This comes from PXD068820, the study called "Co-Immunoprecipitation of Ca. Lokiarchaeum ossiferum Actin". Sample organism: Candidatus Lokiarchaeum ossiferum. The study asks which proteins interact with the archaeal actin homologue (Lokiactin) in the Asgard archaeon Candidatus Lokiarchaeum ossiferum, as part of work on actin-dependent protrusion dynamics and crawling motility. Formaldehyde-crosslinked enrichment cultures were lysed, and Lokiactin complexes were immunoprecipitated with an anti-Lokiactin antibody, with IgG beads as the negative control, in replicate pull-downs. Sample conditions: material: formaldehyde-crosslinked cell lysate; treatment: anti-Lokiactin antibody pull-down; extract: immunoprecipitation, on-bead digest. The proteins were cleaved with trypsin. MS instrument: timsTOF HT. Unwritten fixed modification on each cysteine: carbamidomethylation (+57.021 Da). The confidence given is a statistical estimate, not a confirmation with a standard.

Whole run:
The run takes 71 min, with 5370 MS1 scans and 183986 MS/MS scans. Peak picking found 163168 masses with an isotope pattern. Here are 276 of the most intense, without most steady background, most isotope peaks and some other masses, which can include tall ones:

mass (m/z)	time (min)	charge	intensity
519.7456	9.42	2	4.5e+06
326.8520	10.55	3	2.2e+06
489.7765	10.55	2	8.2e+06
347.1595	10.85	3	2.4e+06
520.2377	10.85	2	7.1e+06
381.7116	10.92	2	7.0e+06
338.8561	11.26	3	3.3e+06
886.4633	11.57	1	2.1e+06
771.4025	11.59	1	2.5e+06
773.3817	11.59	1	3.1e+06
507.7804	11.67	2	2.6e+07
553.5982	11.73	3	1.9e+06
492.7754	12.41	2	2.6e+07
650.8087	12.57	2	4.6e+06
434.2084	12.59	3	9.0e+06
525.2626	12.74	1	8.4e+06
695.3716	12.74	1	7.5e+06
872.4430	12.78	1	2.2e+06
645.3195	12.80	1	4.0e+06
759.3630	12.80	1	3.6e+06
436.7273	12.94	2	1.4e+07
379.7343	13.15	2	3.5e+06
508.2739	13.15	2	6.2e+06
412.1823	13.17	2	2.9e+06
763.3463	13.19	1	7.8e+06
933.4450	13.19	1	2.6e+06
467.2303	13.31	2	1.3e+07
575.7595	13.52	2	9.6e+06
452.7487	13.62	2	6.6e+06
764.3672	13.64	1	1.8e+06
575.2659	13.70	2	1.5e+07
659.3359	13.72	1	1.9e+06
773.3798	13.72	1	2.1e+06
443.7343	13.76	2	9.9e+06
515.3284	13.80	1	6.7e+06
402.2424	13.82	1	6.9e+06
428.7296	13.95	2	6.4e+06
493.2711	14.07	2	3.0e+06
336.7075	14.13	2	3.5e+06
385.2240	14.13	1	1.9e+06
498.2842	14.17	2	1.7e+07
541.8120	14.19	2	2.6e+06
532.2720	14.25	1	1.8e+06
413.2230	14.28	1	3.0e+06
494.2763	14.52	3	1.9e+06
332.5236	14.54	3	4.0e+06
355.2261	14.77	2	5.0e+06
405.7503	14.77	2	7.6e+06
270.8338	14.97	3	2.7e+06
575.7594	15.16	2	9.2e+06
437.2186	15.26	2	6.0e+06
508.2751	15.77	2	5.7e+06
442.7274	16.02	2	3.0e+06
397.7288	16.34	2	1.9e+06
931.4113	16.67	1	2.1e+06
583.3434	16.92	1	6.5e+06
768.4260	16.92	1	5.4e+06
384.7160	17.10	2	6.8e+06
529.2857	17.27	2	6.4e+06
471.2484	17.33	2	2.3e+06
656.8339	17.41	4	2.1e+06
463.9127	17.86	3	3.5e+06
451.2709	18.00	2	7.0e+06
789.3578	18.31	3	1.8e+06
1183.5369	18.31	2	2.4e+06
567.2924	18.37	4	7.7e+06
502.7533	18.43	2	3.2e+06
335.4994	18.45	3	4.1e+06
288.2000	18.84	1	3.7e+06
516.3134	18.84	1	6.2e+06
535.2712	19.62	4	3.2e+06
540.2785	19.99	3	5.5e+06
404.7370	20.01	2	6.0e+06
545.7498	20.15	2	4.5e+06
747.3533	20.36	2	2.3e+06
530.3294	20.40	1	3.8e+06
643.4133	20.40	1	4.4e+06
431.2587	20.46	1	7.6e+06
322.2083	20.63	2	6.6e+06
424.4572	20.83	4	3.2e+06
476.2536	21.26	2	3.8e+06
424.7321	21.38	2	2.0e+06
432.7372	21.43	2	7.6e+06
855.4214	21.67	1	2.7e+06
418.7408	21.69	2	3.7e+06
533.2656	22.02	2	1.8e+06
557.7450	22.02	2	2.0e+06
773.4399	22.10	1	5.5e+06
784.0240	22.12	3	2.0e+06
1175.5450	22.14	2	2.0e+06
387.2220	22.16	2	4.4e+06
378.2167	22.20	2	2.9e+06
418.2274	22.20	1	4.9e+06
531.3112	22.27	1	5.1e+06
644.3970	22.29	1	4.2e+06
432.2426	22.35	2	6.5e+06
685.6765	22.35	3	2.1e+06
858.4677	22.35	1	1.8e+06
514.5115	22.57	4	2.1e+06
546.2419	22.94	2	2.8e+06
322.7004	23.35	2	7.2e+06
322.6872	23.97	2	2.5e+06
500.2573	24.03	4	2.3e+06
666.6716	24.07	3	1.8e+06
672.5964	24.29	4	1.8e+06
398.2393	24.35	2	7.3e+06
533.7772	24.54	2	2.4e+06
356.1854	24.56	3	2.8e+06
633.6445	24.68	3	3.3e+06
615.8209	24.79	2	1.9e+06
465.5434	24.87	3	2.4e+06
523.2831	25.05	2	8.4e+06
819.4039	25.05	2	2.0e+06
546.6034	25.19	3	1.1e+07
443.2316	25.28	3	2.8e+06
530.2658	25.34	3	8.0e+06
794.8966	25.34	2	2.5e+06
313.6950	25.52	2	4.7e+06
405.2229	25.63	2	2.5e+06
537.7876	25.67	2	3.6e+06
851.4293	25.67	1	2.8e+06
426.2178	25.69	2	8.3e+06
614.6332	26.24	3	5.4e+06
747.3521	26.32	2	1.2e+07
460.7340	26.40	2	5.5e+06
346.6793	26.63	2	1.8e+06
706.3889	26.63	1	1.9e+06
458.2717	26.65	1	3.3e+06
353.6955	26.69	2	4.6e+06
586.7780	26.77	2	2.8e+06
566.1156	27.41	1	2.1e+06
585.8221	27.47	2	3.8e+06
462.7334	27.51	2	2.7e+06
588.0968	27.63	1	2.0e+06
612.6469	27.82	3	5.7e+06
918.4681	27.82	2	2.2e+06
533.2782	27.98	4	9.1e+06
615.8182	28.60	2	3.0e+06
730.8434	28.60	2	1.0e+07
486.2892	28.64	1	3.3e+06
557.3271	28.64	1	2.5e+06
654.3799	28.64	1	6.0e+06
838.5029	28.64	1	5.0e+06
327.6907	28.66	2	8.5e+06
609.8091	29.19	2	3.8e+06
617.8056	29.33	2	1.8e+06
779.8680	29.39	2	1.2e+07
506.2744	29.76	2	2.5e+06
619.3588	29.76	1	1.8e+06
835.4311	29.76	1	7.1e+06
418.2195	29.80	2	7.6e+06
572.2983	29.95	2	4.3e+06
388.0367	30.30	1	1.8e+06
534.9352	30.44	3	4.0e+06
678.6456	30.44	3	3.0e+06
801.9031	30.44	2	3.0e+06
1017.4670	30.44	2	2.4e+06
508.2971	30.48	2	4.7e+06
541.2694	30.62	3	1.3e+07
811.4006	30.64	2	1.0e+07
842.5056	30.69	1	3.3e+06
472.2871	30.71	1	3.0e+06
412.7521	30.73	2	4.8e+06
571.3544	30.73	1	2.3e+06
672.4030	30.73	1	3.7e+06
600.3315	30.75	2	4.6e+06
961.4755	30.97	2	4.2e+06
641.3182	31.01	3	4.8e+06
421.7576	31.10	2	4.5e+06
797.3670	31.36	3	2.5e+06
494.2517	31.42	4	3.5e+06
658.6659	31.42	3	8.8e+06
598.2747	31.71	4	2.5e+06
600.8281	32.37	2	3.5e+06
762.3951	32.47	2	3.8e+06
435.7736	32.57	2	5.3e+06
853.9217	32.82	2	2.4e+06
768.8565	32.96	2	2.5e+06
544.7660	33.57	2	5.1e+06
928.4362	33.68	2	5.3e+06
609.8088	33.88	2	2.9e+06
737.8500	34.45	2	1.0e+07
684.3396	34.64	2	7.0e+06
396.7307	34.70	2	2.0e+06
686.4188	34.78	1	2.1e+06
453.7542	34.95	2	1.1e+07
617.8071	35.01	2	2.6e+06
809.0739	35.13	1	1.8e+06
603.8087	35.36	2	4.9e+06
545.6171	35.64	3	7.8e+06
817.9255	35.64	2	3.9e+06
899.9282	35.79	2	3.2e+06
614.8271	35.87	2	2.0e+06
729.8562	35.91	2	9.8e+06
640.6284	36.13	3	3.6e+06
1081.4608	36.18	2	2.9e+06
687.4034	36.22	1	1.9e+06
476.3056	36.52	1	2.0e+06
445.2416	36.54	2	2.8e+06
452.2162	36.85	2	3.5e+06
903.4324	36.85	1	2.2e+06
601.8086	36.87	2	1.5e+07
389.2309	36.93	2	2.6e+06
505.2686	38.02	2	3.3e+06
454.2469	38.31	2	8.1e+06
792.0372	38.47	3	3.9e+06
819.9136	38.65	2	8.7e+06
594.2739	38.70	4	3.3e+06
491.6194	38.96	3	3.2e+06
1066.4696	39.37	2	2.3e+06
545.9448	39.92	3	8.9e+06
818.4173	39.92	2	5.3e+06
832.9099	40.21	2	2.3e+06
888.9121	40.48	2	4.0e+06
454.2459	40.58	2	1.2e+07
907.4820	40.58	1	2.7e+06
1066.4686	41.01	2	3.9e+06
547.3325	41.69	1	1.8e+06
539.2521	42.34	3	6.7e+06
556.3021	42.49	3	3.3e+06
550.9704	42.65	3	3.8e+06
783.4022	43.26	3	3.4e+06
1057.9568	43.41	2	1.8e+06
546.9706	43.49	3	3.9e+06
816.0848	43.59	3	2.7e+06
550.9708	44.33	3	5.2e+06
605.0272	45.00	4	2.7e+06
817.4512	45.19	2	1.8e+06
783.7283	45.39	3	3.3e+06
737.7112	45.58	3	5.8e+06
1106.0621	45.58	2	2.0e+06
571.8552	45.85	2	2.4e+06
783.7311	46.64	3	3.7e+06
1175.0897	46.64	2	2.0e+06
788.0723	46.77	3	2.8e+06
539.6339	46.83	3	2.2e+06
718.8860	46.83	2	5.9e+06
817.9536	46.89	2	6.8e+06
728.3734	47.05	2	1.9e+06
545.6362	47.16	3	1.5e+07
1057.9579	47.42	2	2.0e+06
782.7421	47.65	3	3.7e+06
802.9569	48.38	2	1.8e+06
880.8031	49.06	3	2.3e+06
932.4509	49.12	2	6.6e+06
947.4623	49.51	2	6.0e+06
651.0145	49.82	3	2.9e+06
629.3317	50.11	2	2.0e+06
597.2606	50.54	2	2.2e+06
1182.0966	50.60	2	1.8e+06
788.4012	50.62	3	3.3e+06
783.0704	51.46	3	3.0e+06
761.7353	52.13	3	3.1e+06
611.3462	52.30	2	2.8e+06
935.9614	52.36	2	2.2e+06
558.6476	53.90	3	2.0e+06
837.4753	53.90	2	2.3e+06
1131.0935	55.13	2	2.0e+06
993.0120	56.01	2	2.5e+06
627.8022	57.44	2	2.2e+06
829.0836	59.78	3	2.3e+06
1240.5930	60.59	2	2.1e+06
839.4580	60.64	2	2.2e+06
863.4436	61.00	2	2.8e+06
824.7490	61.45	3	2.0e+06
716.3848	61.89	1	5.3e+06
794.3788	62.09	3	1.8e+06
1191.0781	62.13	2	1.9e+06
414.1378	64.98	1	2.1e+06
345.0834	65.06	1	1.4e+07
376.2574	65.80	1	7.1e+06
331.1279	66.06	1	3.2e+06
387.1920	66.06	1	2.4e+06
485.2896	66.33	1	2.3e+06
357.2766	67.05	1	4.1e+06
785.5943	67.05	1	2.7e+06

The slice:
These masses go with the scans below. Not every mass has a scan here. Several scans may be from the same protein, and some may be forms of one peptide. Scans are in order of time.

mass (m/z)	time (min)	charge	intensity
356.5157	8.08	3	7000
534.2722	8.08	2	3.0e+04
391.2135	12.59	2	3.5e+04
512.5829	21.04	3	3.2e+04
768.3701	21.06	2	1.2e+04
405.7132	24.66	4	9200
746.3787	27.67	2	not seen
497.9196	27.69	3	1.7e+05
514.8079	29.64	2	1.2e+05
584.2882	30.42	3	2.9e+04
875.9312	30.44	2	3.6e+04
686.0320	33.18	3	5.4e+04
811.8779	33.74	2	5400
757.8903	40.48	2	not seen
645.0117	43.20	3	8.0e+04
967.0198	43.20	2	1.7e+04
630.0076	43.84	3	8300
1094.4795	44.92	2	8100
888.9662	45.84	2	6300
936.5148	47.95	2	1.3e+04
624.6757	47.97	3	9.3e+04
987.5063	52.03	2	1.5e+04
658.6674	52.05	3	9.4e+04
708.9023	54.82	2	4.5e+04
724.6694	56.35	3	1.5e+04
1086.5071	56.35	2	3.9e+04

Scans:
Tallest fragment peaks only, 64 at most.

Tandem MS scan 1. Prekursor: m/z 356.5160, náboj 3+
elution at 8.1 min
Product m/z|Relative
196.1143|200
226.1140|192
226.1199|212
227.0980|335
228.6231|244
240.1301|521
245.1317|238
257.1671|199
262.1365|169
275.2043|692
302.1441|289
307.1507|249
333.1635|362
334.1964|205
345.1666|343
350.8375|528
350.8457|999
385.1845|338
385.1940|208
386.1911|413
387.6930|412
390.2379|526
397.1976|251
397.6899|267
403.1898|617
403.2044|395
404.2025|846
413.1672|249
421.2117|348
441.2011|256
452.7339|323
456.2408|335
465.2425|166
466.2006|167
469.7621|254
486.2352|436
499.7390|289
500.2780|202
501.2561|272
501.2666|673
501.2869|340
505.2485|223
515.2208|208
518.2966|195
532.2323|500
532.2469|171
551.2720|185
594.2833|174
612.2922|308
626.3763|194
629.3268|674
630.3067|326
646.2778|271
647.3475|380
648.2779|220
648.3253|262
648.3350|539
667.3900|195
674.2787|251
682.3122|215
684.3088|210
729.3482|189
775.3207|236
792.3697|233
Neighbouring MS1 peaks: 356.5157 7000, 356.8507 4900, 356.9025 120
Rank 1: EKYEQDKK
Probability: 95%
Source protein: Uncharacterized protein (NEF87_004051, A0ABY6HWK5)
Peak labels:
390.2379	y3 +DKK
518.2966	y4 +Q
647.3475	y5 +E
421.2117	b3 +EKY
501.2666	y4-NH3
629.3268	y5-H2O
630.3067	y5-NH3
397.1976	y6-NH3^2
403.2044	b3-H2O
532.2469	b4-H2O
350.8457	prec-NH3^3

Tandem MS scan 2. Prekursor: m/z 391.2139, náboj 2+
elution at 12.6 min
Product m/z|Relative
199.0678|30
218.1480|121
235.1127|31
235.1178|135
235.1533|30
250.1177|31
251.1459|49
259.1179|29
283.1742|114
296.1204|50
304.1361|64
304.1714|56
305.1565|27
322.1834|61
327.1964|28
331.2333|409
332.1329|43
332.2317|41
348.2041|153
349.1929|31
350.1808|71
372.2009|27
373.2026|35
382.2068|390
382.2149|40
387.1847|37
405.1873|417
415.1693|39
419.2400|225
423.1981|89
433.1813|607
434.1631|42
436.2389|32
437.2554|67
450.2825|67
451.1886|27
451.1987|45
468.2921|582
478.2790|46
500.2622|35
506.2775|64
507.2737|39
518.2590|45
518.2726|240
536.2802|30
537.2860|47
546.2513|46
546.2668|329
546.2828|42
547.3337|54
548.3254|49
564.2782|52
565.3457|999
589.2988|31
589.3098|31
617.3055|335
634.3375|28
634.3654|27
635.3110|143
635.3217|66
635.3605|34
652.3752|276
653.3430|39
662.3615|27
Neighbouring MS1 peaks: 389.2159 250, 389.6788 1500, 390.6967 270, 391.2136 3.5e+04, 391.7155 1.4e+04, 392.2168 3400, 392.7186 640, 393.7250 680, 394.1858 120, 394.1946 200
Rank 1: ESPHLAK
Probability: 99%
Source protein: Uncharacterized protein (NEF87_004051, A0ABY6HWK5)
Peak labels:
218.1480	y2 +AK
331.2333	y3 +L
468.2921	y4 +H
565.3457	y5 +P
283.1742	y5^2
652.3752	y6 +S
451.1886	b4
564.2782	b5 +L
635.3110	b6 +A
450.2825	y4-H2O
548.3254	y5-NH3
634.3654	y6-H2O
635.3605	y6-NH3
199.0678	b2-H2O
296.1204	b3-H2O
433.1813	b4-H2O
546.2668	b5-H2O
617.3055	b6-H2O
423.1981	a4
536.2802	a5
382.2068	prec-H2O^2
235.1178	internal-PH
322.1834	internal-HLA
348.2041	internal-PHL
419.2400	internal-PHLA

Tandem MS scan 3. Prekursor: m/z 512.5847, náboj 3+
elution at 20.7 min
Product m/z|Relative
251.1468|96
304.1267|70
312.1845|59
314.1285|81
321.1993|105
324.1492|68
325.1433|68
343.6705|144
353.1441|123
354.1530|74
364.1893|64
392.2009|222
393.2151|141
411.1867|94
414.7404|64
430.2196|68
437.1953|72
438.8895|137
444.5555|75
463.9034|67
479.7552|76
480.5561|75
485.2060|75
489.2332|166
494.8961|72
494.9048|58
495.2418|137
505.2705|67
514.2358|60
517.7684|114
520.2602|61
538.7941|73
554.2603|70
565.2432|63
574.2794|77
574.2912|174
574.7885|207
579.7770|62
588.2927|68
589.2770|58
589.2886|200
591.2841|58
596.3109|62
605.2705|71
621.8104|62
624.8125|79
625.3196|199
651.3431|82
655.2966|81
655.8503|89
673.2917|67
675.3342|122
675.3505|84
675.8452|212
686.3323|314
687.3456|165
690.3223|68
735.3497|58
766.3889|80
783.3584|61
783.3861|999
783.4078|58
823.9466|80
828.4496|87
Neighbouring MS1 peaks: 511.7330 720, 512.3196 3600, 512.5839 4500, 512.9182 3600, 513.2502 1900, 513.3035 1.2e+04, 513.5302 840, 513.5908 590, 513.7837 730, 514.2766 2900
Rank 1: EGTTNLHPPPESEK
Probability: 90%
Source protein: Uncharacterized protein (NEF87_004051, A0ABY6HWK5)
Peak labels:
589.2886	y5
686.3323	y6 +P
343.6705	y6^2
783.3861	y7 +P
392.2009	y7^2
574.2912	y10^2 +NLH
624.8125	y11^2 +T
675.3342	y12^2 +T
485.2060	b5-H2O
735.3497	b7-H2O
514.2358	b10-NH3^2
411.1867	internal-PPES
574.7885	y10^2 iso1

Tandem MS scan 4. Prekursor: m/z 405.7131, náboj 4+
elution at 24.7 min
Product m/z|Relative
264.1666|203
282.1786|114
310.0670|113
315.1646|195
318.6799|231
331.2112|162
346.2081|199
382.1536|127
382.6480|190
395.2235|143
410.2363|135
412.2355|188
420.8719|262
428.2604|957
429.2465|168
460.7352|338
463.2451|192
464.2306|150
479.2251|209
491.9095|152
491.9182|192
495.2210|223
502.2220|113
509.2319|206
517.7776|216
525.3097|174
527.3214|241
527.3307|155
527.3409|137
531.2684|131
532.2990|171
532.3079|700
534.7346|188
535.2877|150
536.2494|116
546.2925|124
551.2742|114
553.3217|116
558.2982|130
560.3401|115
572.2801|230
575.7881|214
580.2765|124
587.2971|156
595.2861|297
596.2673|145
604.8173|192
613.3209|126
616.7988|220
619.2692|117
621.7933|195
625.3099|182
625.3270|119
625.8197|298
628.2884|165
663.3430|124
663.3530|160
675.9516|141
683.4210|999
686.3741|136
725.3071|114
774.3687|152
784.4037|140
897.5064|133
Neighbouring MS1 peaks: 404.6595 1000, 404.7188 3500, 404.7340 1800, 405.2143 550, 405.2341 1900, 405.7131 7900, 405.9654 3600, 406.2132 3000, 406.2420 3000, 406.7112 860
Rank 1: KEITDLHEEIHAGK
Probability: 90%
Source protein: Uncharacterized protein (NEF87_004051, A0ABY6HWK5)
Peak labels:
412.2355	y4
525.3097	y5 +I
460.7352	y8^2 +HEE
625.3099	y11^2 +TDL
587.2971	b5
604.8173	b10^2
491.9182	b13^3 +HAG
318.6799	y6-H2O^2
616.7988	y11-NH3^2
Further peaks fit a co-eluting peptide: GAGVVPVGR/2 at m/z 406.24, with y3 331.2112, y4 428.2604, y5 527.3307, y7 683.4210

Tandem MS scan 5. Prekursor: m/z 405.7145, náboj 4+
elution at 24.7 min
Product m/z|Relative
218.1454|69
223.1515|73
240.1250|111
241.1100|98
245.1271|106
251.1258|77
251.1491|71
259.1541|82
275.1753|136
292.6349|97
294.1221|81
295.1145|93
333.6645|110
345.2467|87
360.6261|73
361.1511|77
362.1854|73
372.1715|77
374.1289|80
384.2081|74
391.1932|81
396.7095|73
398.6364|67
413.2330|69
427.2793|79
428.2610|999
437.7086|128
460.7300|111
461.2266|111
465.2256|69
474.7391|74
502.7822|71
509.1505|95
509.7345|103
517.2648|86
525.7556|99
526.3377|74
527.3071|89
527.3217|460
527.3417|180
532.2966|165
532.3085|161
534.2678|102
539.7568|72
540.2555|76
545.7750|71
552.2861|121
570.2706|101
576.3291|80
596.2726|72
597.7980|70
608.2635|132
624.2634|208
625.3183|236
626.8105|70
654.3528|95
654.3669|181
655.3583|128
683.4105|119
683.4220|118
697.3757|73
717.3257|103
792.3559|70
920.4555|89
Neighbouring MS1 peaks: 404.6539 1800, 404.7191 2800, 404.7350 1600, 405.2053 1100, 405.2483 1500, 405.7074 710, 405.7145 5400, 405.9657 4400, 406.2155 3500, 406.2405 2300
Rank 1: KEITDLHEEIHAGK
Probability: 90%
Source protein: Uncharacterized protein (NEF87_004051, A0ABY6HWK5)
Peak labels:
275.1753	y3 +AGK
654.3528	y6 +EIH
920.4555	y8 +HE
460.7300	y8^2
517.2648	y9^2 +L
625.3183	y11^2 +TD
570.2706	b5-NH3
474.7391	b8-H2O^2
539.7568	b9-NH3^2
540.2555	b9-NH3^2 iso1

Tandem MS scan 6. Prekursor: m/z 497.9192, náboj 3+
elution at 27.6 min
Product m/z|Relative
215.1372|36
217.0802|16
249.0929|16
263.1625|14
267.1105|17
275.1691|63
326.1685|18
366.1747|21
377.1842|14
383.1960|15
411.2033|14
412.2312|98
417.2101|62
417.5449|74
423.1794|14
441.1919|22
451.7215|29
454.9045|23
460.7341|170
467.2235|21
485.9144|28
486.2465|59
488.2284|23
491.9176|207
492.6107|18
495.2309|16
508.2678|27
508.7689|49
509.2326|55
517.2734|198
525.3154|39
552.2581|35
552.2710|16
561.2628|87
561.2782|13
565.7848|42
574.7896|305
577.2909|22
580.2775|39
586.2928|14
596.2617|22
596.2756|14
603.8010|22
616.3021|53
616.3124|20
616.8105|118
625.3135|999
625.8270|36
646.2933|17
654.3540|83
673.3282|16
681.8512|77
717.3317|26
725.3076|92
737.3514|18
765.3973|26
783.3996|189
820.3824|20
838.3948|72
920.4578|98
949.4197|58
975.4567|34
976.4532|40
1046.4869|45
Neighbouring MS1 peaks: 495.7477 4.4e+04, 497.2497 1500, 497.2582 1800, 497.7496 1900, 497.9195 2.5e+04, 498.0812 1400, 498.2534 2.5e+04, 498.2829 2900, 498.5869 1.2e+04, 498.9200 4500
Relative to scan 4, the neutral mass is about 128.09 Da lighter. The peaks in common include that scan's y4, y5, y8^2 and y11^2.
Rank 1: EITDLHEEIHAGK
Probability: 99%
Source protein: Uncharacterized protein (NEF87_004051, A0ABY6HWK5)
Peak labels:
275.1691	y3 +AGK
412.2312	y4 +H
525.3154	y5 +I
263.1625	y5^2
654.3540	y6 +E
783.3996	y7 +E
920.4578	y8 +H
460.7341	y8^2
517.2734	y9^2 +L
574.7896	y10^2 +D
625.3135	y11^2 +T
417.2101	y11^3
681.8512	y12^2 +I
454.9045	y12^3
838.3948	b7
673.3282	b12^2
765.3973	y7-H2O
383.1960	y7-H2O^2
508.2678	y9-H2O^2
508.7689	y9-NH3^2
565.7848	y10-H2O^2
616.3021	y11-H2O^2
326.1685	b3-H2O
820.3824	b7-H2O
949.4197	b8-H2O
215.1372	a2
491.9176	prec-H2O^3
217.0802	internal-TD
267.1105	internal-HE
366.1747	internal-DLH
467.2235	internal-TDLH
509.2326	internal-LHEE
417.5449	y11^3 iso1

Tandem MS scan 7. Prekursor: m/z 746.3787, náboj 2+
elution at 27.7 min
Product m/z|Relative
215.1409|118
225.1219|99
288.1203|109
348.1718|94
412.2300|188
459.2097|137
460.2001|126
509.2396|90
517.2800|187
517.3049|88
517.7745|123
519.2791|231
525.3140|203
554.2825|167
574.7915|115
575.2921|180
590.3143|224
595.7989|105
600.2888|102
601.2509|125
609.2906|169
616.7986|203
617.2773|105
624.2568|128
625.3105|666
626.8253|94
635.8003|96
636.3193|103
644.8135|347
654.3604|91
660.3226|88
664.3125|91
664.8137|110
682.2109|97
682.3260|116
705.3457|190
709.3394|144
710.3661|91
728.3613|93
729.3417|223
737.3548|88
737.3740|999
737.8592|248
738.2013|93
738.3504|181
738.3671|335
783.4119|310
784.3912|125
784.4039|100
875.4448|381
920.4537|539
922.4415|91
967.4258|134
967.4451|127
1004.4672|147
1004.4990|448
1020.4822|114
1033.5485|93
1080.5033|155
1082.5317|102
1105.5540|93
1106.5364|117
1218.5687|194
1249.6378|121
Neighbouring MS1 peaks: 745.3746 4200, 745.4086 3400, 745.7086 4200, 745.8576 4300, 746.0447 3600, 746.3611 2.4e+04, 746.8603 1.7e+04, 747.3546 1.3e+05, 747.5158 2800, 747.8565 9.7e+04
The same neutral mass as scan 6, at another charge and at about the same time. Shared peaks include that scan's y4, y5, y6, y7, y8, y9^2, y10^2 and y11^2.
Rank 1: EITDLHEEIHAGK
Probability: 99%
Source protein: Uncharacterized protein (NEF87_004051, A0ABY6HWK5)
Peak labels:
412.2300	y4
525.3140	y5 +I
654.3604	y6 +E
783.4119	y7 +E
920.4537	y8 +H
1033.5485	y9 +L
517.2800	y9^2
574.7915	y10^2 +D
1249.6378	y11 +T
625.3105	y11^2
459.2097	b4
709.3394	b6 +LH
967.4451	b8 +EE
1080.5033	b9 +I
609.2906	b10^2 +H
644.8135	b11^2 +A
616.7986	y11-NH3^2
225.1219	b2-H2O
554.2825	b5-H2O
600.2888	b10-H2O^2
635.8003	b11-H2O^2
664.3125	b12-H2O^2
215.1409	a2
737.3740	prec-H2O^2
737.8592	prec-NH3^2
509.2396	internal-LHEE
664.8137	b12-H2O^2 iso1
738.3671	prec-NH3^2 iso1
Further peaks fit a co-eluting peptide: GETTTEAVDAATAEK/2 at m/z 747.35, with b3 288.1203, y5 519.2791, y6 590.3143, y7 705.3457, y9 875.4448

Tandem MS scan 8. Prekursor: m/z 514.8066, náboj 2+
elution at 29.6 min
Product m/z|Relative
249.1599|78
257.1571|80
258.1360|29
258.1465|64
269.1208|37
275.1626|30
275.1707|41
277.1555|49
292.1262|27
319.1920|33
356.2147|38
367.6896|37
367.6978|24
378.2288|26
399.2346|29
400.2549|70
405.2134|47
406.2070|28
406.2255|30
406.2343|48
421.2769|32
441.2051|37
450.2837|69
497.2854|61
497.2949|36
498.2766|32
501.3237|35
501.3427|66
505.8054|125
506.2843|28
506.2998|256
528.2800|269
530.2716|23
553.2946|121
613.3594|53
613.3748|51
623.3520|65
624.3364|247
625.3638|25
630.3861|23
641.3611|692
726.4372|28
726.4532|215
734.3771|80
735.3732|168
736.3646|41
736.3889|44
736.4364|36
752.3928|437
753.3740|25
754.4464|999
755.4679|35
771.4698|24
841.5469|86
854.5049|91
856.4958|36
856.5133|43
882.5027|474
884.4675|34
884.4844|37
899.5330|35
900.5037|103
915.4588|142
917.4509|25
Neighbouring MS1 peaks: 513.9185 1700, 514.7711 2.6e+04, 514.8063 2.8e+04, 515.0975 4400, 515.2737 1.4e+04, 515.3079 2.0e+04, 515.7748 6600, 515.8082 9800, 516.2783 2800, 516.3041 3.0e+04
Rank 1: ERIELLQK
Probability: 99%
Source protein: Uncharacterized protein (NEF87_004051, A0ABY6HWK5)
Peak labels:
275.1707	y2 +QK
501.3427	y4 +LL
630.3861	y5 +E
450.2837	y7^2 +RI
399.2346	b3 +ERI
528.2800	b4 +E
641.3611	b5 +L
754.4464	b6 +L
882.5027	b7 +Q
258.1465	y2-NH3
613.3594	y5-NH3
726.4372	y6-NH3
269.1208	b2-NH3
623.3520	b5-H2O
624.3364	b5-NH3
736.4364	b6-H2O
726.4532	a6
854.5049	a7
505.8054	prec-H2O^2
506.2998	prec-NH3^2
356.2147	internal-IEL

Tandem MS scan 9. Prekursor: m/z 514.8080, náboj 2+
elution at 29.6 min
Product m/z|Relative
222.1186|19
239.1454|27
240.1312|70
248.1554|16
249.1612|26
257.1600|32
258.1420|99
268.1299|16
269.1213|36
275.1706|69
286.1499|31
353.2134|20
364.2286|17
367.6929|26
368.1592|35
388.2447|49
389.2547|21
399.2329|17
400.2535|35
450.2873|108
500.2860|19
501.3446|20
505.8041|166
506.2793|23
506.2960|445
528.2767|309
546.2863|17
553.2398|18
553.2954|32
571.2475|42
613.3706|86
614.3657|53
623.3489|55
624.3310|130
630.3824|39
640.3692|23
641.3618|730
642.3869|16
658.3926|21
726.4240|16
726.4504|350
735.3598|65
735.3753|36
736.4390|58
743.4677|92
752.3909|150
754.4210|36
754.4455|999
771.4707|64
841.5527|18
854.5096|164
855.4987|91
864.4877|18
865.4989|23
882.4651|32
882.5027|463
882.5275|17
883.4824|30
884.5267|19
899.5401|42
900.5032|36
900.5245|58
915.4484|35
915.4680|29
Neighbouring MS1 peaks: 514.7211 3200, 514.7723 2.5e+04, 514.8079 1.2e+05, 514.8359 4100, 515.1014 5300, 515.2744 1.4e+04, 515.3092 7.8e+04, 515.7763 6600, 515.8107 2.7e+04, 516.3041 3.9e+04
The same precursor as scan 8 and at about the same time. Recurring here: that scan's b4, b5, b6, b7, y2, y4, y5 and y7^2.
Rank 1: ERIELLQK
Probability: 99%
Source protein: Uncharacterized protein (NEF87_004051, A0ABY6HWK5)
Peak labels:
275.1706	y2 +QK
501.3446	y4 +LL
630.3824	y5 +E
743.4677	y6 +I
450.2873	y7^2 +R
286.1499	b2 +ER
399.2329	b3 +I
528.2767	b4 +E
641.3618	b5 +L
754.4455	b6 +L
882.5027	b7 +Q
257.1600	y2-H2O
258.1420	y2-NH3
269.1213	b2-NH3
623.3489	b5-H2O
624.3310	b5-NH3
736.4390	b6-H2O
864.4877	b7-H2O
500.2860	a4
613.3706	a5
726.4504	a6
854.5096	a7
505.8041	prec-H2O^2
506.2960	prec-NH3^2

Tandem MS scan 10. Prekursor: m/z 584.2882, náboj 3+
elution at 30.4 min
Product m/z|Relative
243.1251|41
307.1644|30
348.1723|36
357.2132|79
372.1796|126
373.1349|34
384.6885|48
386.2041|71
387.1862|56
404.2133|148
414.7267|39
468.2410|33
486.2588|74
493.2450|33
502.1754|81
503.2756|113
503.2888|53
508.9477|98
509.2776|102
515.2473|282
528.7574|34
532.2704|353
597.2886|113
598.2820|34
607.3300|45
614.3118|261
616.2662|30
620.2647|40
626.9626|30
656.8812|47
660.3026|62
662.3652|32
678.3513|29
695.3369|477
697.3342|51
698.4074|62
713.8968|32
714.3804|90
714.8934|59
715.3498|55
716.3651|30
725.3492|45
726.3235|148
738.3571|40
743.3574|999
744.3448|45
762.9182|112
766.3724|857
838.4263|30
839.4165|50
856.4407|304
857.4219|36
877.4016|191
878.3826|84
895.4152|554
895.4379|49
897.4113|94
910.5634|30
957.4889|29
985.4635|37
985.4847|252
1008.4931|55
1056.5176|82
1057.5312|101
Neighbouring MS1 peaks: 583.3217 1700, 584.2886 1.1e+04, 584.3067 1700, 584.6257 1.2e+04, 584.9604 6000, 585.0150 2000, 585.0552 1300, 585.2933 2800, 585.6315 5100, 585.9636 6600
Rank 1: KIDEQELEAYQQEK
Probability: 99%
Source protein: Uncharacterized protein (NEF87_004051, A0ABY6HWK5)
Peak labels:
404.2133	y3 +QEK
532.2704	y4 +Q
695.3369	y5 +Y
348.1723	y5^2
766.3724	y6 +A
895.4152	y7 +E
1008.4931	y8 +L
357.2132	b3 +KID
486.2588	b4 +E
614.3118	b5 +Q
743.3574	b6 +E
372.1796	b6^2
856.4407	b7 +L
985.4847	b8 +E
493.2450	b8^2
1056.5176	b9 +A
528.7574	b9^2
738.3571	b12^2 +YQQ
386.2041	y3-H2O
387.1862	y3-NH3
515.2473	y4-NH3
877.4016	y7-H2O
878.3826	y7-NH3
468.2410	b4-H2O
597.2886	b5-NH3
725.3492	b6-H2O
726.3235	b6-NH3
838.4263	b7-H2O
839.4165	b7-NH3
957.4889	a8
373.1349	internal-DEQ
502.1754	internal-DEQE

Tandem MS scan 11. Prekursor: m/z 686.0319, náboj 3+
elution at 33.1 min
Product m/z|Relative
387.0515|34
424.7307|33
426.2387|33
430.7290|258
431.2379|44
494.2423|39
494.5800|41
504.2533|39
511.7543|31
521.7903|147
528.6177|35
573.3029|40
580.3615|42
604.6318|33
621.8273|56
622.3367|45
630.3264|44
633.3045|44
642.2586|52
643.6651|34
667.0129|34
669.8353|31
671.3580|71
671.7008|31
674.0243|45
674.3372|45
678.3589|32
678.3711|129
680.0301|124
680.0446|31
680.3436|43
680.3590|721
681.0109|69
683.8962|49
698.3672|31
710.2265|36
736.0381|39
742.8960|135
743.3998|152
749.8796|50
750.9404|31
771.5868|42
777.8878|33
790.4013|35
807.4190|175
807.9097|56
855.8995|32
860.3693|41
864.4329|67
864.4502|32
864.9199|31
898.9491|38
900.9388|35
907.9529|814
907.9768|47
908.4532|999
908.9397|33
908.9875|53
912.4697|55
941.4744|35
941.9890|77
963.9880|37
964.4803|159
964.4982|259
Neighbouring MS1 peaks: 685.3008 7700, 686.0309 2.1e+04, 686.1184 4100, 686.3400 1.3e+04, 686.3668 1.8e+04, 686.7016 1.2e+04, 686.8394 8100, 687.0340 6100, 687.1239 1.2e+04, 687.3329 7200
Rank 1: KLSNEEIAEINLNRQER
Probability: 99%
Source protein: Uncharacterized protein (NEF87_004051, A0ABY6HWK5)
Peak labels:
521.7903	y8^2
621.8273	y10^2 +AE
678.3711	y11^2 +I
742.8960	y12^2 +E
807.4190	y13^2 +E
864.4329	y14^2 +N
907.9529	y15^2 +S
964.4982	y16^2 +L
941.4744	b16^2
912.4697	y7-NH3
898.9491	y15-H2O^2
426.2387	b4-NH3
680.0301	prec-H2O^3
680.3590	prec-NH3^3
743.3998	y12^2 iso1
908.4532	y15^2 iso1

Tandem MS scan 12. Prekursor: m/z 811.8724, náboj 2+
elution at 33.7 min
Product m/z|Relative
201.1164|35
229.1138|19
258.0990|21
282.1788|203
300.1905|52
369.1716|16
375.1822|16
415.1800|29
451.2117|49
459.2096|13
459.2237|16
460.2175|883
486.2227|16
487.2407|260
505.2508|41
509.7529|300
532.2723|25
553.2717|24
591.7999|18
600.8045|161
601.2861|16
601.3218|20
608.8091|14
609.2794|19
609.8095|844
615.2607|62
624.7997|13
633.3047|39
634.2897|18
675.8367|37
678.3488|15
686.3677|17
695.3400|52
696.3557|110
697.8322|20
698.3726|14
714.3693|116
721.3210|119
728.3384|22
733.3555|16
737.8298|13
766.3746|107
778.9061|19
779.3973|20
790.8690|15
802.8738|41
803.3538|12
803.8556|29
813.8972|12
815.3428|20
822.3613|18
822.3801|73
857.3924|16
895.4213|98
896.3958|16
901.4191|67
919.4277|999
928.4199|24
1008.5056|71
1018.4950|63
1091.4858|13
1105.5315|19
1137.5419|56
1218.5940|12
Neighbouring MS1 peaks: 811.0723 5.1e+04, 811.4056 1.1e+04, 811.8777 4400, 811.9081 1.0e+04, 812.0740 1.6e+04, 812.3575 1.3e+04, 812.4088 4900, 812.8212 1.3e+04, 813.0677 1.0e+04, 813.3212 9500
Compared with scan 10, the neutral mass is about 128.11 Da lighter. The peaks in common include that scan's y4, y5, y6, y7 and y8. Shifted by that mass: that scan's b7 to 728.3384 (b6 here), b9 to 928.4199 (b8 here).
Rank 1: IDEQELEAYQQEK
Probability: 90%
Source protein: Uncharacterized protein (NEF87_004051, A0ABY6HWK5)
Peak labels:
532.2723	y4
695.3400	y5 +Y
766.3746	y6 +A
895.4213	y7 +E
1008.5056	y8 +L
1137.5419	y9 +E
633.3047	y10^2 +Q
697.8322	y11^2 +E
229.1138	b2 +ID
486.2227	b4 +EQ
615.2607	b5 +E
728.3384	b6 +L
857.3924	b7 +E
928.4199	b8 +A
1091.4858	b9 +Y
375.1822	y6-NH3^2
624.7997	y10-NH3^2
802.8738	prec-H2O^2
803.3538	prec-NH3^2

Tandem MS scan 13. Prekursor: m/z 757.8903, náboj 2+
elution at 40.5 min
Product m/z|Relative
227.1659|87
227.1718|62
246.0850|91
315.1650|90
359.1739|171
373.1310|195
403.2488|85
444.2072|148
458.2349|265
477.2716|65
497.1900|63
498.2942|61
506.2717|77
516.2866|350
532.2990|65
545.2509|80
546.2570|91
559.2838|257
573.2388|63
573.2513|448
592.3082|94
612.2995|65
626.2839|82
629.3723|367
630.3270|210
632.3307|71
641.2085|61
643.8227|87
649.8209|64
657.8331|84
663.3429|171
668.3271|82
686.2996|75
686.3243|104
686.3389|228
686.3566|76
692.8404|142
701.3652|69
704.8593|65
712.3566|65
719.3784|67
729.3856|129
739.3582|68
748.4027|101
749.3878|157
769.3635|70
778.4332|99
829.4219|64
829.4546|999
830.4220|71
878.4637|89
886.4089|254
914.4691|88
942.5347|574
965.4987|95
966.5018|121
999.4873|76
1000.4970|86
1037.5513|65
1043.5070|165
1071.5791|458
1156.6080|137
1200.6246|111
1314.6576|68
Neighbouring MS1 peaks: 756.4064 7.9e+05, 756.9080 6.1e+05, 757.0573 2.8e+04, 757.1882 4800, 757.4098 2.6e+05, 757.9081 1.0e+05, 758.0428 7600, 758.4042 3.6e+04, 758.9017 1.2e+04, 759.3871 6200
Rank 1: LSNEEIAEINLNR
Probability: 99%
Source protein: Uncharacterized protein (NEF87_004051, A0ABY6HWK5)
Peak labels:
516.2866	y4
629.3723	y5 +I
829.4546	y7 +AE
942.5347	y8 +I
1071.5791	y9 +E
1200.6246	y10 +E
1314.6576	y11 +N
657.8331	y11^2
315.1650	b3 +LSN
444.2072	b4 +E
573.2513	b5 +E
686.3389	b6 +I
886.4089	b8 +AE
999.4873	b9 +I
592.3082	y10-NH3^2
692.8404	y12-NH3^2
668.3271	b6-H2O
739.3582	b7-H2O
749.3878	prec-NH3^2
1000.4970	b9 iso1

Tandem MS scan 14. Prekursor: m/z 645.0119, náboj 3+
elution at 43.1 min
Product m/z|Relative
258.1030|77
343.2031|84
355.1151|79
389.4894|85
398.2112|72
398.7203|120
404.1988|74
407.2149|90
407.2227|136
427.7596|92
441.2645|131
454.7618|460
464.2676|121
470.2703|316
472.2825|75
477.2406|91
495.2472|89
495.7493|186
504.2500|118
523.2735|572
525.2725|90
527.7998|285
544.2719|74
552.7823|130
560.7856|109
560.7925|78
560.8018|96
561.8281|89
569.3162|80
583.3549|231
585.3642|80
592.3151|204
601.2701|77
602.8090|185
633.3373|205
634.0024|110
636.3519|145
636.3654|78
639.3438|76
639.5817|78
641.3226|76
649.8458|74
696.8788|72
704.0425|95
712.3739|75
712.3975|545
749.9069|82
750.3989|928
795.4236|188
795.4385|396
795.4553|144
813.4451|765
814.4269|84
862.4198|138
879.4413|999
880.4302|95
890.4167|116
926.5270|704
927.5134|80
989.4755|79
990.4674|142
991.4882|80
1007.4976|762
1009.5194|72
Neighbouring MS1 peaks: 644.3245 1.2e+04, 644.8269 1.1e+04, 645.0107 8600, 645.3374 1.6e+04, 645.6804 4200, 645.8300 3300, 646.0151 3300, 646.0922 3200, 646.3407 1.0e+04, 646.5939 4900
Rank 1: RLAELETLQENISSTTK
Probability: 99%
Source protein: Uncharacterized protein (NEF87_004051, A0ABY6HWK5)
Peak labels:
523.2735	y5
636.3519	y6 +I
750.3989	y7 +N
879.4413	y8 +E
1007.4976	y9 +Q
504.2500	y9^2
560.7925	y10^2 +L
470.2703	b4
583.3549	b5 +L
712.3975	b6 +E
813.4451	b7 +T
407.2227	b7^2
926.5270	b8 +L
527.7998	b9^2 +Q
592.3151	b10^2 +E
862.4198	y8-NH3
989.4755	y9-H2O
990.4674	y9-NH3
495.2472	y9-H2O^2
602.8090	y11-NH3^2
795.4385	b7-H2O
454.7618	b8-H2O^2
696.8788	b12-H2O^2
639.3438	prec-NH3^3

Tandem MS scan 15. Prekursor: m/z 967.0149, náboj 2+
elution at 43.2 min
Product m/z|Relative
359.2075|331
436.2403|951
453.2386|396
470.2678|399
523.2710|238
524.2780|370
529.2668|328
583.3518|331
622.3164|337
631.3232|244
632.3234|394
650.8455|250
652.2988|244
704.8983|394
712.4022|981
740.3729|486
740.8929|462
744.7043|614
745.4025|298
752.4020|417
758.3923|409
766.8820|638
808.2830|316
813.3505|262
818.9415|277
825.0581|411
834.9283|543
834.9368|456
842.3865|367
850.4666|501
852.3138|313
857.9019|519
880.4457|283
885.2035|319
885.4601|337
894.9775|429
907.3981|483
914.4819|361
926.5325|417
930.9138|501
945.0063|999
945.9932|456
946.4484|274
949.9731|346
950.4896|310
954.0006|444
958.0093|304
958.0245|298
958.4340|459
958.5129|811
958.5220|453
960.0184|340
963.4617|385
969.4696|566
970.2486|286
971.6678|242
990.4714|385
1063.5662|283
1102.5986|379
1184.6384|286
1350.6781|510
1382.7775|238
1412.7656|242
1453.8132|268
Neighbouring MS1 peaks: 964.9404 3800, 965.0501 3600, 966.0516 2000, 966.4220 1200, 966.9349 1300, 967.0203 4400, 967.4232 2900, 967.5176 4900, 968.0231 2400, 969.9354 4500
The same neutral mass as scan 14, at another charge and at about the same time. Shared peaks include that scan's b4, b5, b6, b8 and y5.
Rank 1: RLAELETLQENISSTTK
Probability: 90%
Source protein: Uncharacterized protein (NEF87_004051, A0ABY6HWK5)
Peak labels:
436.2403	y4
523.2710	y5 +S
1350.6781	y12
470.2678	b4
583.3518	b5 +L
712.4022	b6 +E
926.5325	b8 +TL
990.4714	y9-NH3
880.4457	y16-NH3^2
453.2386	b4-NH3
740.8929	b13-NH3^2
834.9283	b15-NH3^2
885.4601	b16-NH3^2
958.0093	prec-H2O^2
958.5129	prec-NH3^2

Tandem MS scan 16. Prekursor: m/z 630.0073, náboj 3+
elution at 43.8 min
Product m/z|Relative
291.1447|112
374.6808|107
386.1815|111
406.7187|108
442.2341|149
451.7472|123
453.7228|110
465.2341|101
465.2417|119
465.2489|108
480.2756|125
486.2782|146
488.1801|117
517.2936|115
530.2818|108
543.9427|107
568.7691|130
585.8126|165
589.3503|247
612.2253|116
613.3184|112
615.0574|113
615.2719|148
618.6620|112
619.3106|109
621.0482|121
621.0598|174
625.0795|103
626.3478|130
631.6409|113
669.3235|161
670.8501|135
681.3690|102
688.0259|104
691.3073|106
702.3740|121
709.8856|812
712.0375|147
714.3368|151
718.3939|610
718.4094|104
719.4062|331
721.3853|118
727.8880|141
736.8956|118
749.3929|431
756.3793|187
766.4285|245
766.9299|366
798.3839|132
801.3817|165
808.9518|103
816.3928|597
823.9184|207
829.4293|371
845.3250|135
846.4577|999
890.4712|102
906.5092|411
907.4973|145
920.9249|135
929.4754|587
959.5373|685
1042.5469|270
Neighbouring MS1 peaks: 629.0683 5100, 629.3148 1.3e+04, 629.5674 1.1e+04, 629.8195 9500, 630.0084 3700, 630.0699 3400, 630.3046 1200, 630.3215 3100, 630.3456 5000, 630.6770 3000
Rank 1: LKPM[Oxidation]DQSLLQEELLSK
Probability: 90%
Source protein: Uncharacterized protein (NEF87_004051, A0ABY6HWK5)
Peak labels:
589.3503	y5
718.3939	y6 +E
846.4577	y7 +Q
959.5373	y8 +L
480.2756	y8^2
823.9184	y14^2
486.2782	b4
816.3928	b7 +DQS
929.4754	b8 +L
465.2417	b8^2
1042.5469	b9 +L
585.8126	b10^2 +Q
829.4293	y7-NH3
798.3839	b7-H2O
488.1801	internal-PM[Oxidation]DQ

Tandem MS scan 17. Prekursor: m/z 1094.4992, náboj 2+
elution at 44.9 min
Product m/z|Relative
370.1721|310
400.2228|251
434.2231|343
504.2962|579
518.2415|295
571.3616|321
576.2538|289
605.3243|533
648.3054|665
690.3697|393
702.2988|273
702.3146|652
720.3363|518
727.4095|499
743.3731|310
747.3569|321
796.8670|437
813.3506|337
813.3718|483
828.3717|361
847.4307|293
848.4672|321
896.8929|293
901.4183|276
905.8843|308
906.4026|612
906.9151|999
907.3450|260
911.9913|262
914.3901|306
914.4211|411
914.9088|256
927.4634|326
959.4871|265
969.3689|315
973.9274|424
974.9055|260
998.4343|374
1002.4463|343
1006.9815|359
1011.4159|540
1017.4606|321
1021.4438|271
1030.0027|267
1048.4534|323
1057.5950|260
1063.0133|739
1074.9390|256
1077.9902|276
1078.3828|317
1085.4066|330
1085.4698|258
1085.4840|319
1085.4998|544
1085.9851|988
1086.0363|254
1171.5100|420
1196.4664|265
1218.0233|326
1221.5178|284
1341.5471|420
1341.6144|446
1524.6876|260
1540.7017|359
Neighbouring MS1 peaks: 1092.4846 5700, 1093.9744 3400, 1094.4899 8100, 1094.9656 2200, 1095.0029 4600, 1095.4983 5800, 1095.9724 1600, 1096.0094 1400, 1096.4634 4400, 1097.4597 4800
Rank 1: QLYENAQSMM[Oxidation]EELTSGNVK
Probability: 70%
Other candidates: QLYENAQSM[Oxidation]MEELTSGNVK - 20%
The doubt is over which residue is modified.
Source protein: Uncharacterized protein (NEF87_004051, A0ABY6HWK5)
Peak labels, taking the likeliest candidate:
605.3243	y6
1341.6144	y12
1540.7017	y14 +AQ
973.9274	y17^2 +YEN
648.3054	b5
1341.5471	b11
400.2228	y4-NH3
702.3146	b6-NH3
1048.4534	b9-NH3
1085.4998	prec-H2O^2
1085.9851	prec-NH3^2

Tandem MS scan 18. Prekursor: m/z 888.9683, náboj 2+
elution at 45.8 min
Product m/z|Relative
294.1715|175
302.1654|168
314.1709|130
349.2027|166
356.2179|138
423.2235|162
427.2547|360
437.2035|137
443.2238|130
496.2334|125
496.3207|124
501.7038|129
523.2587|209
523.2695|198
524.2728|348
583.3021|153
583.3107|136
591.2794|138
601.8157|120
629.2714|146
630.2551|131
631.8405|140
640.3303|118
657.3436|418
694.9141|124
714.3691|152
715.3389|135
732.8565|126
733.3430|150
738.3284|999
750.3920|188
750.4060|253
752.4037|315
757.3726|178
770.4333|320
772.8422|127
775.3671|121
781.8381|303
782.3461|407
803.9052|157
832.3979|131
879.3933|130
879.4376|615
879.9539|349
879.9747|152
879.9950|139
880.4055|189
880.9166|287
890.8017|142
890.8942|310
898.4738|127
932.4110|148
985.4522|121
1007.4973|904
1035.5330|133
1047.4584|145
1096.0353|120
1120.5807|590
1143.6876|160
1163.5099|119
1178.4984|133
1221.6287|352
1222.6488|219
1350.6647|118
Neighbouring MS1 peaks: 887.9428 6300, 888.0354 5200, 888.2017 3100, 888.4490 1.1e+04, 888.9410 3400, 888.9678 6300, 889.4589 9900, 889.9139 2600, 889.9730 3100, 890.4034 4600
Compared with scan 14, this peptide measures about 156.09 Da lighter. The peaks in common include that scan's y5, y7, y8 and y9. Moved by the same mass: scan 14's b4 to 314.1709 (b3 here), b5 to 427.2547 (b4 here), b7 to 657.3436 (b6 here), b8 to 770.4333 (b7 here).
Rank 1: LAELETLQENISSTTK
Probability: 99%
Source protein: Uncharacterized protein (NEF87_004051, A0ABY6HWK5)
Peak labels:
349.2027	y3 +TTK
523.2695	y5 +SS
750.4060	y7 +NI
879.4376	y8 +E
1007.4973	y9 +Q
1120.5807	y10 +L
1221.6287	y11 +T
1350.6647	y12 +E
314.1709	b3 +LAE
427.2547	b4 +L
657.3436	b6 +ET
770.4333	b7 +L
898.4738	b8 +Q
879.9539	prec-H2O^2

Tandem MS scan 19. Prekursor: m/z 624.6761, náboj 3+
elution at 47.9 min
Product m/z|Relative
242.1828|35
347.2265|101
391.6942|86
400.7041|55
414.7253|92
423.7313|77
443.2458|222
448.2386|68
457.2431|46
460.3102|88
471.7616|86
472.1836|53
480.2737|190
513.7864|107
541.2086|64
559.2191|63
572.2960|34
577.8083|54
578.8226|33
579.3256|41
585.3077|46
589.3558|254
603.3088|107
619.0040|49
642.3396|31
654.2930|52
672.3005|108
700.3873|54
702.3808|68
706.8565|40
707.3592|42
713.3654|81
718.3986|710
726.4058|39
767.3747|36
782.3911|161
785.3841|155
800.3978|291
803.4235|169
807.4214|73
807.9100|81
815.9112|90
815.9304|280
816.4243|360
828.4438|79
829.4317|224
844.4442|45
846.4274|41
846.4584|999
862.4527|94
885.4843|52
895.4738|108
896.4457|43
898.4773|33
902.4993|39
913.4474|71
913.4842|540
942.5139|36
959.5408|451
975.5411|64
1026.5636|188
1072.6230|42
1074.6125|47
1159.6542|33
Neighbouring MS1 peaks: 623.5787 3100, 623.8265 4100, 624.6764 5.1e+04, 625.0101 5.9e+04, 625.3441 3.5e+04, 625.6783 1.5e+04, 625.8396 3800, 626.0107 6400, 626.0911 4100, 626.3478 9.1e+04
Against scan 16, the neutral mass is about 15.99 Da lighter. Shared peaks include scan 16's y5, y6, y7, y8 and y8^2. Shifted by that mass, divided by the ion's charge: scan 16's b7 to 800.3978, b8 to 913.4842, b8^2 to 457.2431, b9 to 1026.5636, b10^2 to 577.8083.
Rank 1: LKPMDQSLLQEELLSK
Probability: 99%
Source protein: Uncharacterized protein (NEF87_004051, A0ABY6HWK5)
Peak labels:
347.2265	y3 +LSK
460.3102	y4 +L
589.3558	y5 +E
718.3986	y6 +E
846.4584	y7 +Q
423.7313	y7^2
959.5408	y8 +L
480.2737	y8^2
1072.6230	y9 +L
1159.6542	y10 +S
815.9304	y14^2
242.1828	b2 +LK
585.3077	b5 +PMD
713.3654	b6 +Q
800.3978	b7 +S
400.7041	b7^2
913.4842	b8 +L
457.2431	b8^2
1026.5636	b9 +L
513.7864	b9^2
577.8083	b10^2 +Q
642.3396	b11^2 +E
706.8565	b12^2 +E
700.3873	y6-H2O
828.4438	y7-H2O
829.4317	y7-NH3
414.7253	y7-H2O^2
942.5139	y8-NH3
471.7616	y8-NH3^2
782.3911	b7-H2O
391.6942	b7-H2O^2
895.4738	b8-H2O
896.4457	b8-NH3
448.2386	b8-H2O^2
885.4843	a8
619.0040	prec-NH3^3
472.1836	internal-PMDQ
559.2191	internal-PMDQS
672.3005	internal-PMDQSL
707.3592	b12^2 iso1

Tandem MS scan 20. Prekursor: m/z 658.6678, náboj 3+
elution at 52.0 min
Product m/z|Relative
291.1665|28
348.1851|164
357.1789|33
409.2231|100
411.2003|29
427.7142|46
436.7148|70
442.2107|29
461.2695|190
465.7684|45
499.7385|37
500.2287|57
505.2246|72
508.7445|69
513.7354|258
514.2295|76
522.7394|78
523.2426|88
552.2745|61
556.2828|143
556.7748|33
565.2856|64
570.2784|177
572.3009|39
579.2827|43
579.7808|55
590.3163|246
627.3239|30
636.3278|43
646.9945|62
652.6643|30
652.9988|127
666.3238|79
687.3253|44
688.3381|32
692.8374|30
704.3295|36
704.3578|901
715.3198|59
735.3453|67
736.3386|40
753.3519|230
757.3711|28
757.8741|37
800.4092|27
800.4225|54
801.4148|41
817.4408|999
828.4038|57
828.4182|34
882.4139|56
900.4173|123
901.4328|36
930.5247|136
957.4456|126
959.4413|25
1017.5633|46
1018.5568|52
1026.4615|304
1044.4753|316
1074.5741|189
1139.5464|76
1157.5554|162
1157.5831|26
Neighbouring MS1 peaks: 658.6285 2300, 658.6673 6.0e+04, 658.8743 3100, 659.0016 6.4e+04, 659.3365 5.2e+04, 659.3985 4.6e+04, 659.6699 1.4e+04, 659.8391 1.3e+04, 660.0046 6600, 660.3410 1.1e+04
Rank 1: ATEHLNSFGSILNEIGSGK
Probability: 99%
Source protein: Uncharacterized protein (NEF87_004051, A0ABY6HWK5)
Peak labels:
291.1665	y3 +SGK
348.1851	y4 +G
461.2695	y5 +I
590.3163	y6 +E
704.3578	y7 +N
817.4408	y8 +L
409.2231	y8^2
930.5247	y9 +I
465.7684	y9^2
1017.5633	y10 +S
1074.5741	y11 +G
552.2745	b5
666.3238	b6 +N
753.3519	b7 +S
900.4173	b8 +F
957.4456	b9 +G
1044.4753	b10 +S
522.7394	b10^2
1157.5554	b11 +I
579.2827	b11^2
692.8374	b13^2 +LN
757.3711	b14^2 +E
572.3009	y6-H2O
687.3253	y7-NH3
800.4092	y8-NH3
828.4182	y16-NH3^2
735.3453	b7-H2O
736.3386	b7-NH3
882.4139	b8-H2O
1026.4615	b10-H2O
513.7354	b10-H2O^2
514.2295	b10-NH3^2
1139.5464	b11-H2O
570.2784	b11-H2O^2
627.3239	b12-NH3^2
652.6643	prec-H2O^3
652.9988	prec-NH3^3
357.1789	internal-LNE
523.2426	b10^2 iso1
579.7808	b11^2 iso1
757.8741	b14^2 iso1

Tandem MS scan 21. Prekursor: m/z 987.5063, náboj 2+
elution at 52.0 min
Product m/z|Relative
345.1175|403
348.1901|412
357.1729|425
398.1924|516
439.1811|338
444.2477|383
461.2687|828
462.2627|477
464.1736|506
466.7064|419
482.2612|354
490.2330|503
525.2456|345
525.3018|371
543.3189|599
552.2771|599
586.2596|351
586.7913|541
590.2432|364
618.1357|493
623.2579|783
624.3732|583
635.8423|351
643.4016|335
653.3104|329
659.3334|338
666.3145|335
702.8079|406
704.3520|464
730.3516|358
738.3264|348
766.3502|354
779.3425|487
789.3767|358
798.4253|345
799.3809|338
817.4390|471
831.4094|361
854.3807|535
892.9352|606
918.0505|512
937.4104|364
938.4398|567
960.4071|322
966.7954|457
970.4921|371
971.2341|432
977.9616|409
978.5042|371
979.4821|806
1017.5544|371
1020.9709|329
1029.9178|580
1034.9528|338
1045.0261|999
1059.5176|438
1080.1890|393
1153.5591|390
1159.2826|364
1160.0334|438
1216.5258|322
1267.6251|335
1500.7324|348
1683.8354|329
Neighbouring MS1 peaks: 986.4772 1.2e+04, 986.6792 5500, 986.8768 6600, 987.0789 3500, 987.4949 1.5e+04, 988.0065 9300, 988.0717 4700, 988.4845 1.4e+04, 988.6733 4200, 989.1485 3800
The same neutral mass as scan 20, at another charge and at about the same time. Shared peaks include scan 20's b5, b6, y4, y5, y7, y8 and y10.
Rank 1: ATEHLNSFGSILNEIGSGK
Probability: 90%
Source protein: Uncharacterized protein (NEF87_004051, A0ABY6HWK5)
Peak labels:
348.1901	y4
461.2687	y5 +I
704.3520	y7 +NE
817.4390	y8 +L
1017.5544	y10 +SI
552.2771	b5
666.3145	b6 +N
1683.8354	b16
444.2477	y5-NH3
892.9352	y17-NH3^2
978.5042	prec-H2O^2

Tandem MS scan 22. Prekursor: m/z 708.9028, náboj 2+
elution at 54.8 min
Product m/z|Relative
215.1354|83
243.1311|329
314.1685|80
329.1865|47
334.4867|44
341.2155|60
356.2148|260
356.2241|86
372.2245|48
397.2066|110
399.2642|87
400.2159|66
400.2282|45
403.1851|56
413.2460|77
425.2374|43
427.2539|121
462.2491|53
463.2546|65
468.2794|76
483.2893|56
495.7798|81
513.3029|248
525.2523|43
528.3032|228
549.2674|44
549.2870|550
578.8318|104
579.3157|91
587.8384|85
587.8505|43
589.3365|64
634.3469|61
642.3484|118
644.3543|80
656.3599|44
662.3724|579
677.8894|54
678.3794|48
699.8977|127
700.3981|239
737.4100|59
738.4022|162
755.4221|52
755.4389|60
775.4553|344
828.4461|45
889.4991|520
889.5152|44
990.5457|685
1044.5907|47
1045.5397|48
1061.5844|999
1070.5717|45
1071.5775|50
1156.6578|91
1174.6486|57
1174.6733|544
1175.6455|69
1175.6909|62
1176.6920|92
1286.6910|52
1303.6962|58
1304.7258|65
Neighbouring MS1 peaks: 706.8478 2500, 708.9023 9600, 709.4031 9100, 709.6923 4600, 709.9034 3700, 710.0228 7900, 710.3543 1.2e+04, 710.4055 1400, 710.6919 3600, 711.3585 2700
Rank 1: IELATNLISDISK
Probability: 99%
Source protein: Uncharacterized protein (NEF87_004051, A0ABY6HWK5)
Peak labels:
462.2491	y4
549.2870	y5 +S
662.3724	y6 +I
775.4553	y7 +L
889.4991	y8 +N
990.5457	y9 +T
495.7798	y9^2
1061.5844	y10 +A
1174.6733	y11 +L
587.8384	y11^2
1303.6962	y12 +E
243.1311	b2 +IE
356.2148	b3 +L
427.2539	b4 +A
528.3032	b5 +T
642.3484	b6 +N
755.4221	b7 +L
1070.5717	b10 +ISD
644.3543	y6-H2O
1156.6578	y11-H2O
578.8318	y11-H2O^2
579.3157	y11-NH3^2
1286.6910	y12-NH3
737.4100	b7-H2O
738.4022	b7-NH3
215.1354	a2
699.8977	prec-H2O^2
314.1685	internal-ELA
341.2155	internal-NLI
400.2159	internal-LATN
403.1851	internal-SDIS
1071.5775	b10 iso1

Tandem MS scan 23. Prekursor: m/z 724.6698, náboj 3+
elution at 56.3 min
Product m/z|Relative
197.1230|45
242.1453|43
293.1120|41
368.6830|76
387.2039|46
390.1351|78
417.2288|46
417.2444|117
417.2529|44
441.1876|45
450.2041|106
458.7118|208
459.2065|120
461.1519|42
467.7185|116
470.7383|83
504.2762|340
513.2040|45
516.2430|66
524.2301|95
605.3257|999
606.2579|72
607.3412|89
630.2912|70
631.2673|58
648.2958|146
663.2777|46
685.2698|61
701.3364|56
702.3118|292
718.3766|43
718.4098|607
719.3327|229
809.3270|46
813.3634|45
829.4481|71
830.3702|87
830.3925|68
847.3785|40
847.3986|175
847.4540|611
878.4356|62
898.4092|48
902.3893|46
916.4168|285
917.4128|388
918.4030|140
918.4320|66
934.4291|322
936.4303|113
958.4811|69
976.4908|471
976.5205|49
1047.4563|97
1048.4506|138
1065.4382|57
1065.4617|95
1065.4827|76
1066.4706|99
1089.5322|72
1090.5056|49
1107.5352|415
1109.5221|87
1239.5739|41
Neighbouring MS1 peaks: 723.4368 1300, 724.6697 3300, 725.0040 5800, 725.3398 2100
Rank 1: QLYENAQSMMEELTSGNVK
Probability: 99%
Source protein: Uncharacterized protein (NEF87_004051, A0ABY6HWK5)
Peak labels:
417.2444	y4
504.2762	y5 +S
605.3257	y6 +T
718.4098	y7 +L
847.4540	y8 +E
976.4908	y9 +E
1107.5352	y10 +M
242.1453	b2 +QL
648.2958	b5 +YEN
719.3327	b6 +A
847.3986	b7 +Q
934.4291	b8 +S
1065.4617	b9 +M
829.4481	y8-H2O
958.4811	y9-H2O
1089.5322	y10-H2O
1090.5056	y10-NH3
387.2039	b3-H2O
516.2430	b4-H2O
630.2912	b5-H2O
631.2673	b5-NH3
701.3364	b6-H2O
702.3118	b6-NH3
830.3702	b7-NH3
916.4168	b8-H2O
917.4128	b8-NH3
1047.4563	b9-H2O
1048.4506	b9-NH3
293.1120	internal-YE
390.1351	internal-MEE
1066.4706	b9 iso1

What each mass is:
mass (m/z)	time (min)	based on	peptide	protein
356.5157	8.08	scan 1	EKYEQDKK	Uncharacterized protein (A0ABY6HWK5)
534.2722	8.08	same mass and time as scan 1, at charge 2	EKYEQDKK	Uncharacterized protein (A0ABY6HWK5)
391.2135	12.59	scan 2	ESPHLAK	Uncharacterized protein (A0ABY6HWK5)
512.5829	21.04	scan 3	EGTTNLHPPPESEK	Uncharacterized protein (A0ABY6HWK5)
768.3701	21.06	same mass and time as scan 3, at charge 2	EGTTNLHPPPESEK	Uncharacterized protein (A0ABY6HWK5)
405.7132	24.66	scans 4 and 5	KEITDLHEEIHAGK	Uncharacterized protein (A0ABY6HWK5)
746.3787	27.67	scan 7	EITDLHEEIHAGK	Uncharacterized protein (A0ABY6HWK5)
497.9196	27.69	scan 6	EITDLHEEIHAGK	Uncharacterized protein (A0ABY6HWK5)
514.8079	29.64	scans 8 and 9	ERIELLQK	Uncharacterized protein (A0ABY6HWK5)
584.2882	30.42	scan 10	KIDEQELEAYQQEK	Uncharacterized protein (A0ABY6HWK5)
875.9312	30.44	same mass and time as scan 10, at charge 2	KIDEQELEAYQQEK	Uncharacterized protein (A0ABY6HWK5)
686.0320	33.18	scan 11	KLSNEEIAEINLNRQER	Uncharacterized protein (A0ABY6HWK5)
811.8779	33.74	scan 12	IDEQELEAYQQEK	Uncharacterized protein (A0ABY6HWK5)
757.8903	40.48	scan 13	LSNEEIAEINLNR	Uncharacterized protein (A0ABY6HWK5)
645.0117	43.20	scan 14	RLAELETLQENISSTTK	Uncharacterized protein (A0ABY6HWK5)
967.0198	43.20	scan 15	RLAELETLQENISSTTK	Uncharacterized protein (A0ABY6HWK5)
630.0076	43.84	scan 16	LKPM[Oxidation]DQSLLQEELLSK	Uncharacterized protein (A0ABY6HWK5)
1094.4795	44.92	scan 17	QLYENAQSMM[Oxidation]EELTSGNVK (site uncertain)	Uncharacterized protein (A0ABY6HWK5)
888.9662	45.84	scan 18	LAELETLQENISSTTK	Uncharacterized protein (A0ABY6HWK5)
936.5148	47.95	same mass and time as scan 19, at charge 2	LKPMDQSLLQEELLSK	Uncharacterized protein (A0ABY6HWK5)
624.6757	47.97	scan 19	LKPMDQSLLQEELLSK	Uncharacterized protein (A0ABY6HWK5)
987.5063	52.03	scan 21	ATEHLNSFGSILNEIGSGK	Uncharacterized protein (A0ABY6HWK5)
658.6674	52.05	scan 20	ATEHLNSFGSILNEIGSGK	Uncharacterized protein (A0ABY6HWK5)
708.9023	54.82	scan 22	IELATNLISDISK	Uncharacterized protein (A0ABY6HWK5)
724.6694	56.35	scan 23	QLYENAQSMMEELTSGNVK	Uncharacterized protein (A0ABY6HWK5)
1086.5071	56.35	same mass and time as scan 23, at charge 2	QLYENAQSMMEELTSGNVK	Uncharacterized protein (A0ABY6HWK5)

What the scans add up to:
- Scans 1, 2, 3, 4, 5, 6, 7, 8, 9, 10, 11, 12, 13, 14, 15, 16, 17, 18, 19, 20, 21, 22 and 23: 16 peptides of Uncharacterized protein (NEF87_004051, A0ABY6HWK5). These scans cover residues 8-21, 25-41, 50-68, 87-103, 110-116, 123-138, 155-168, 185-203, 208-221, 235-247 and 251-266 of its 488 residues.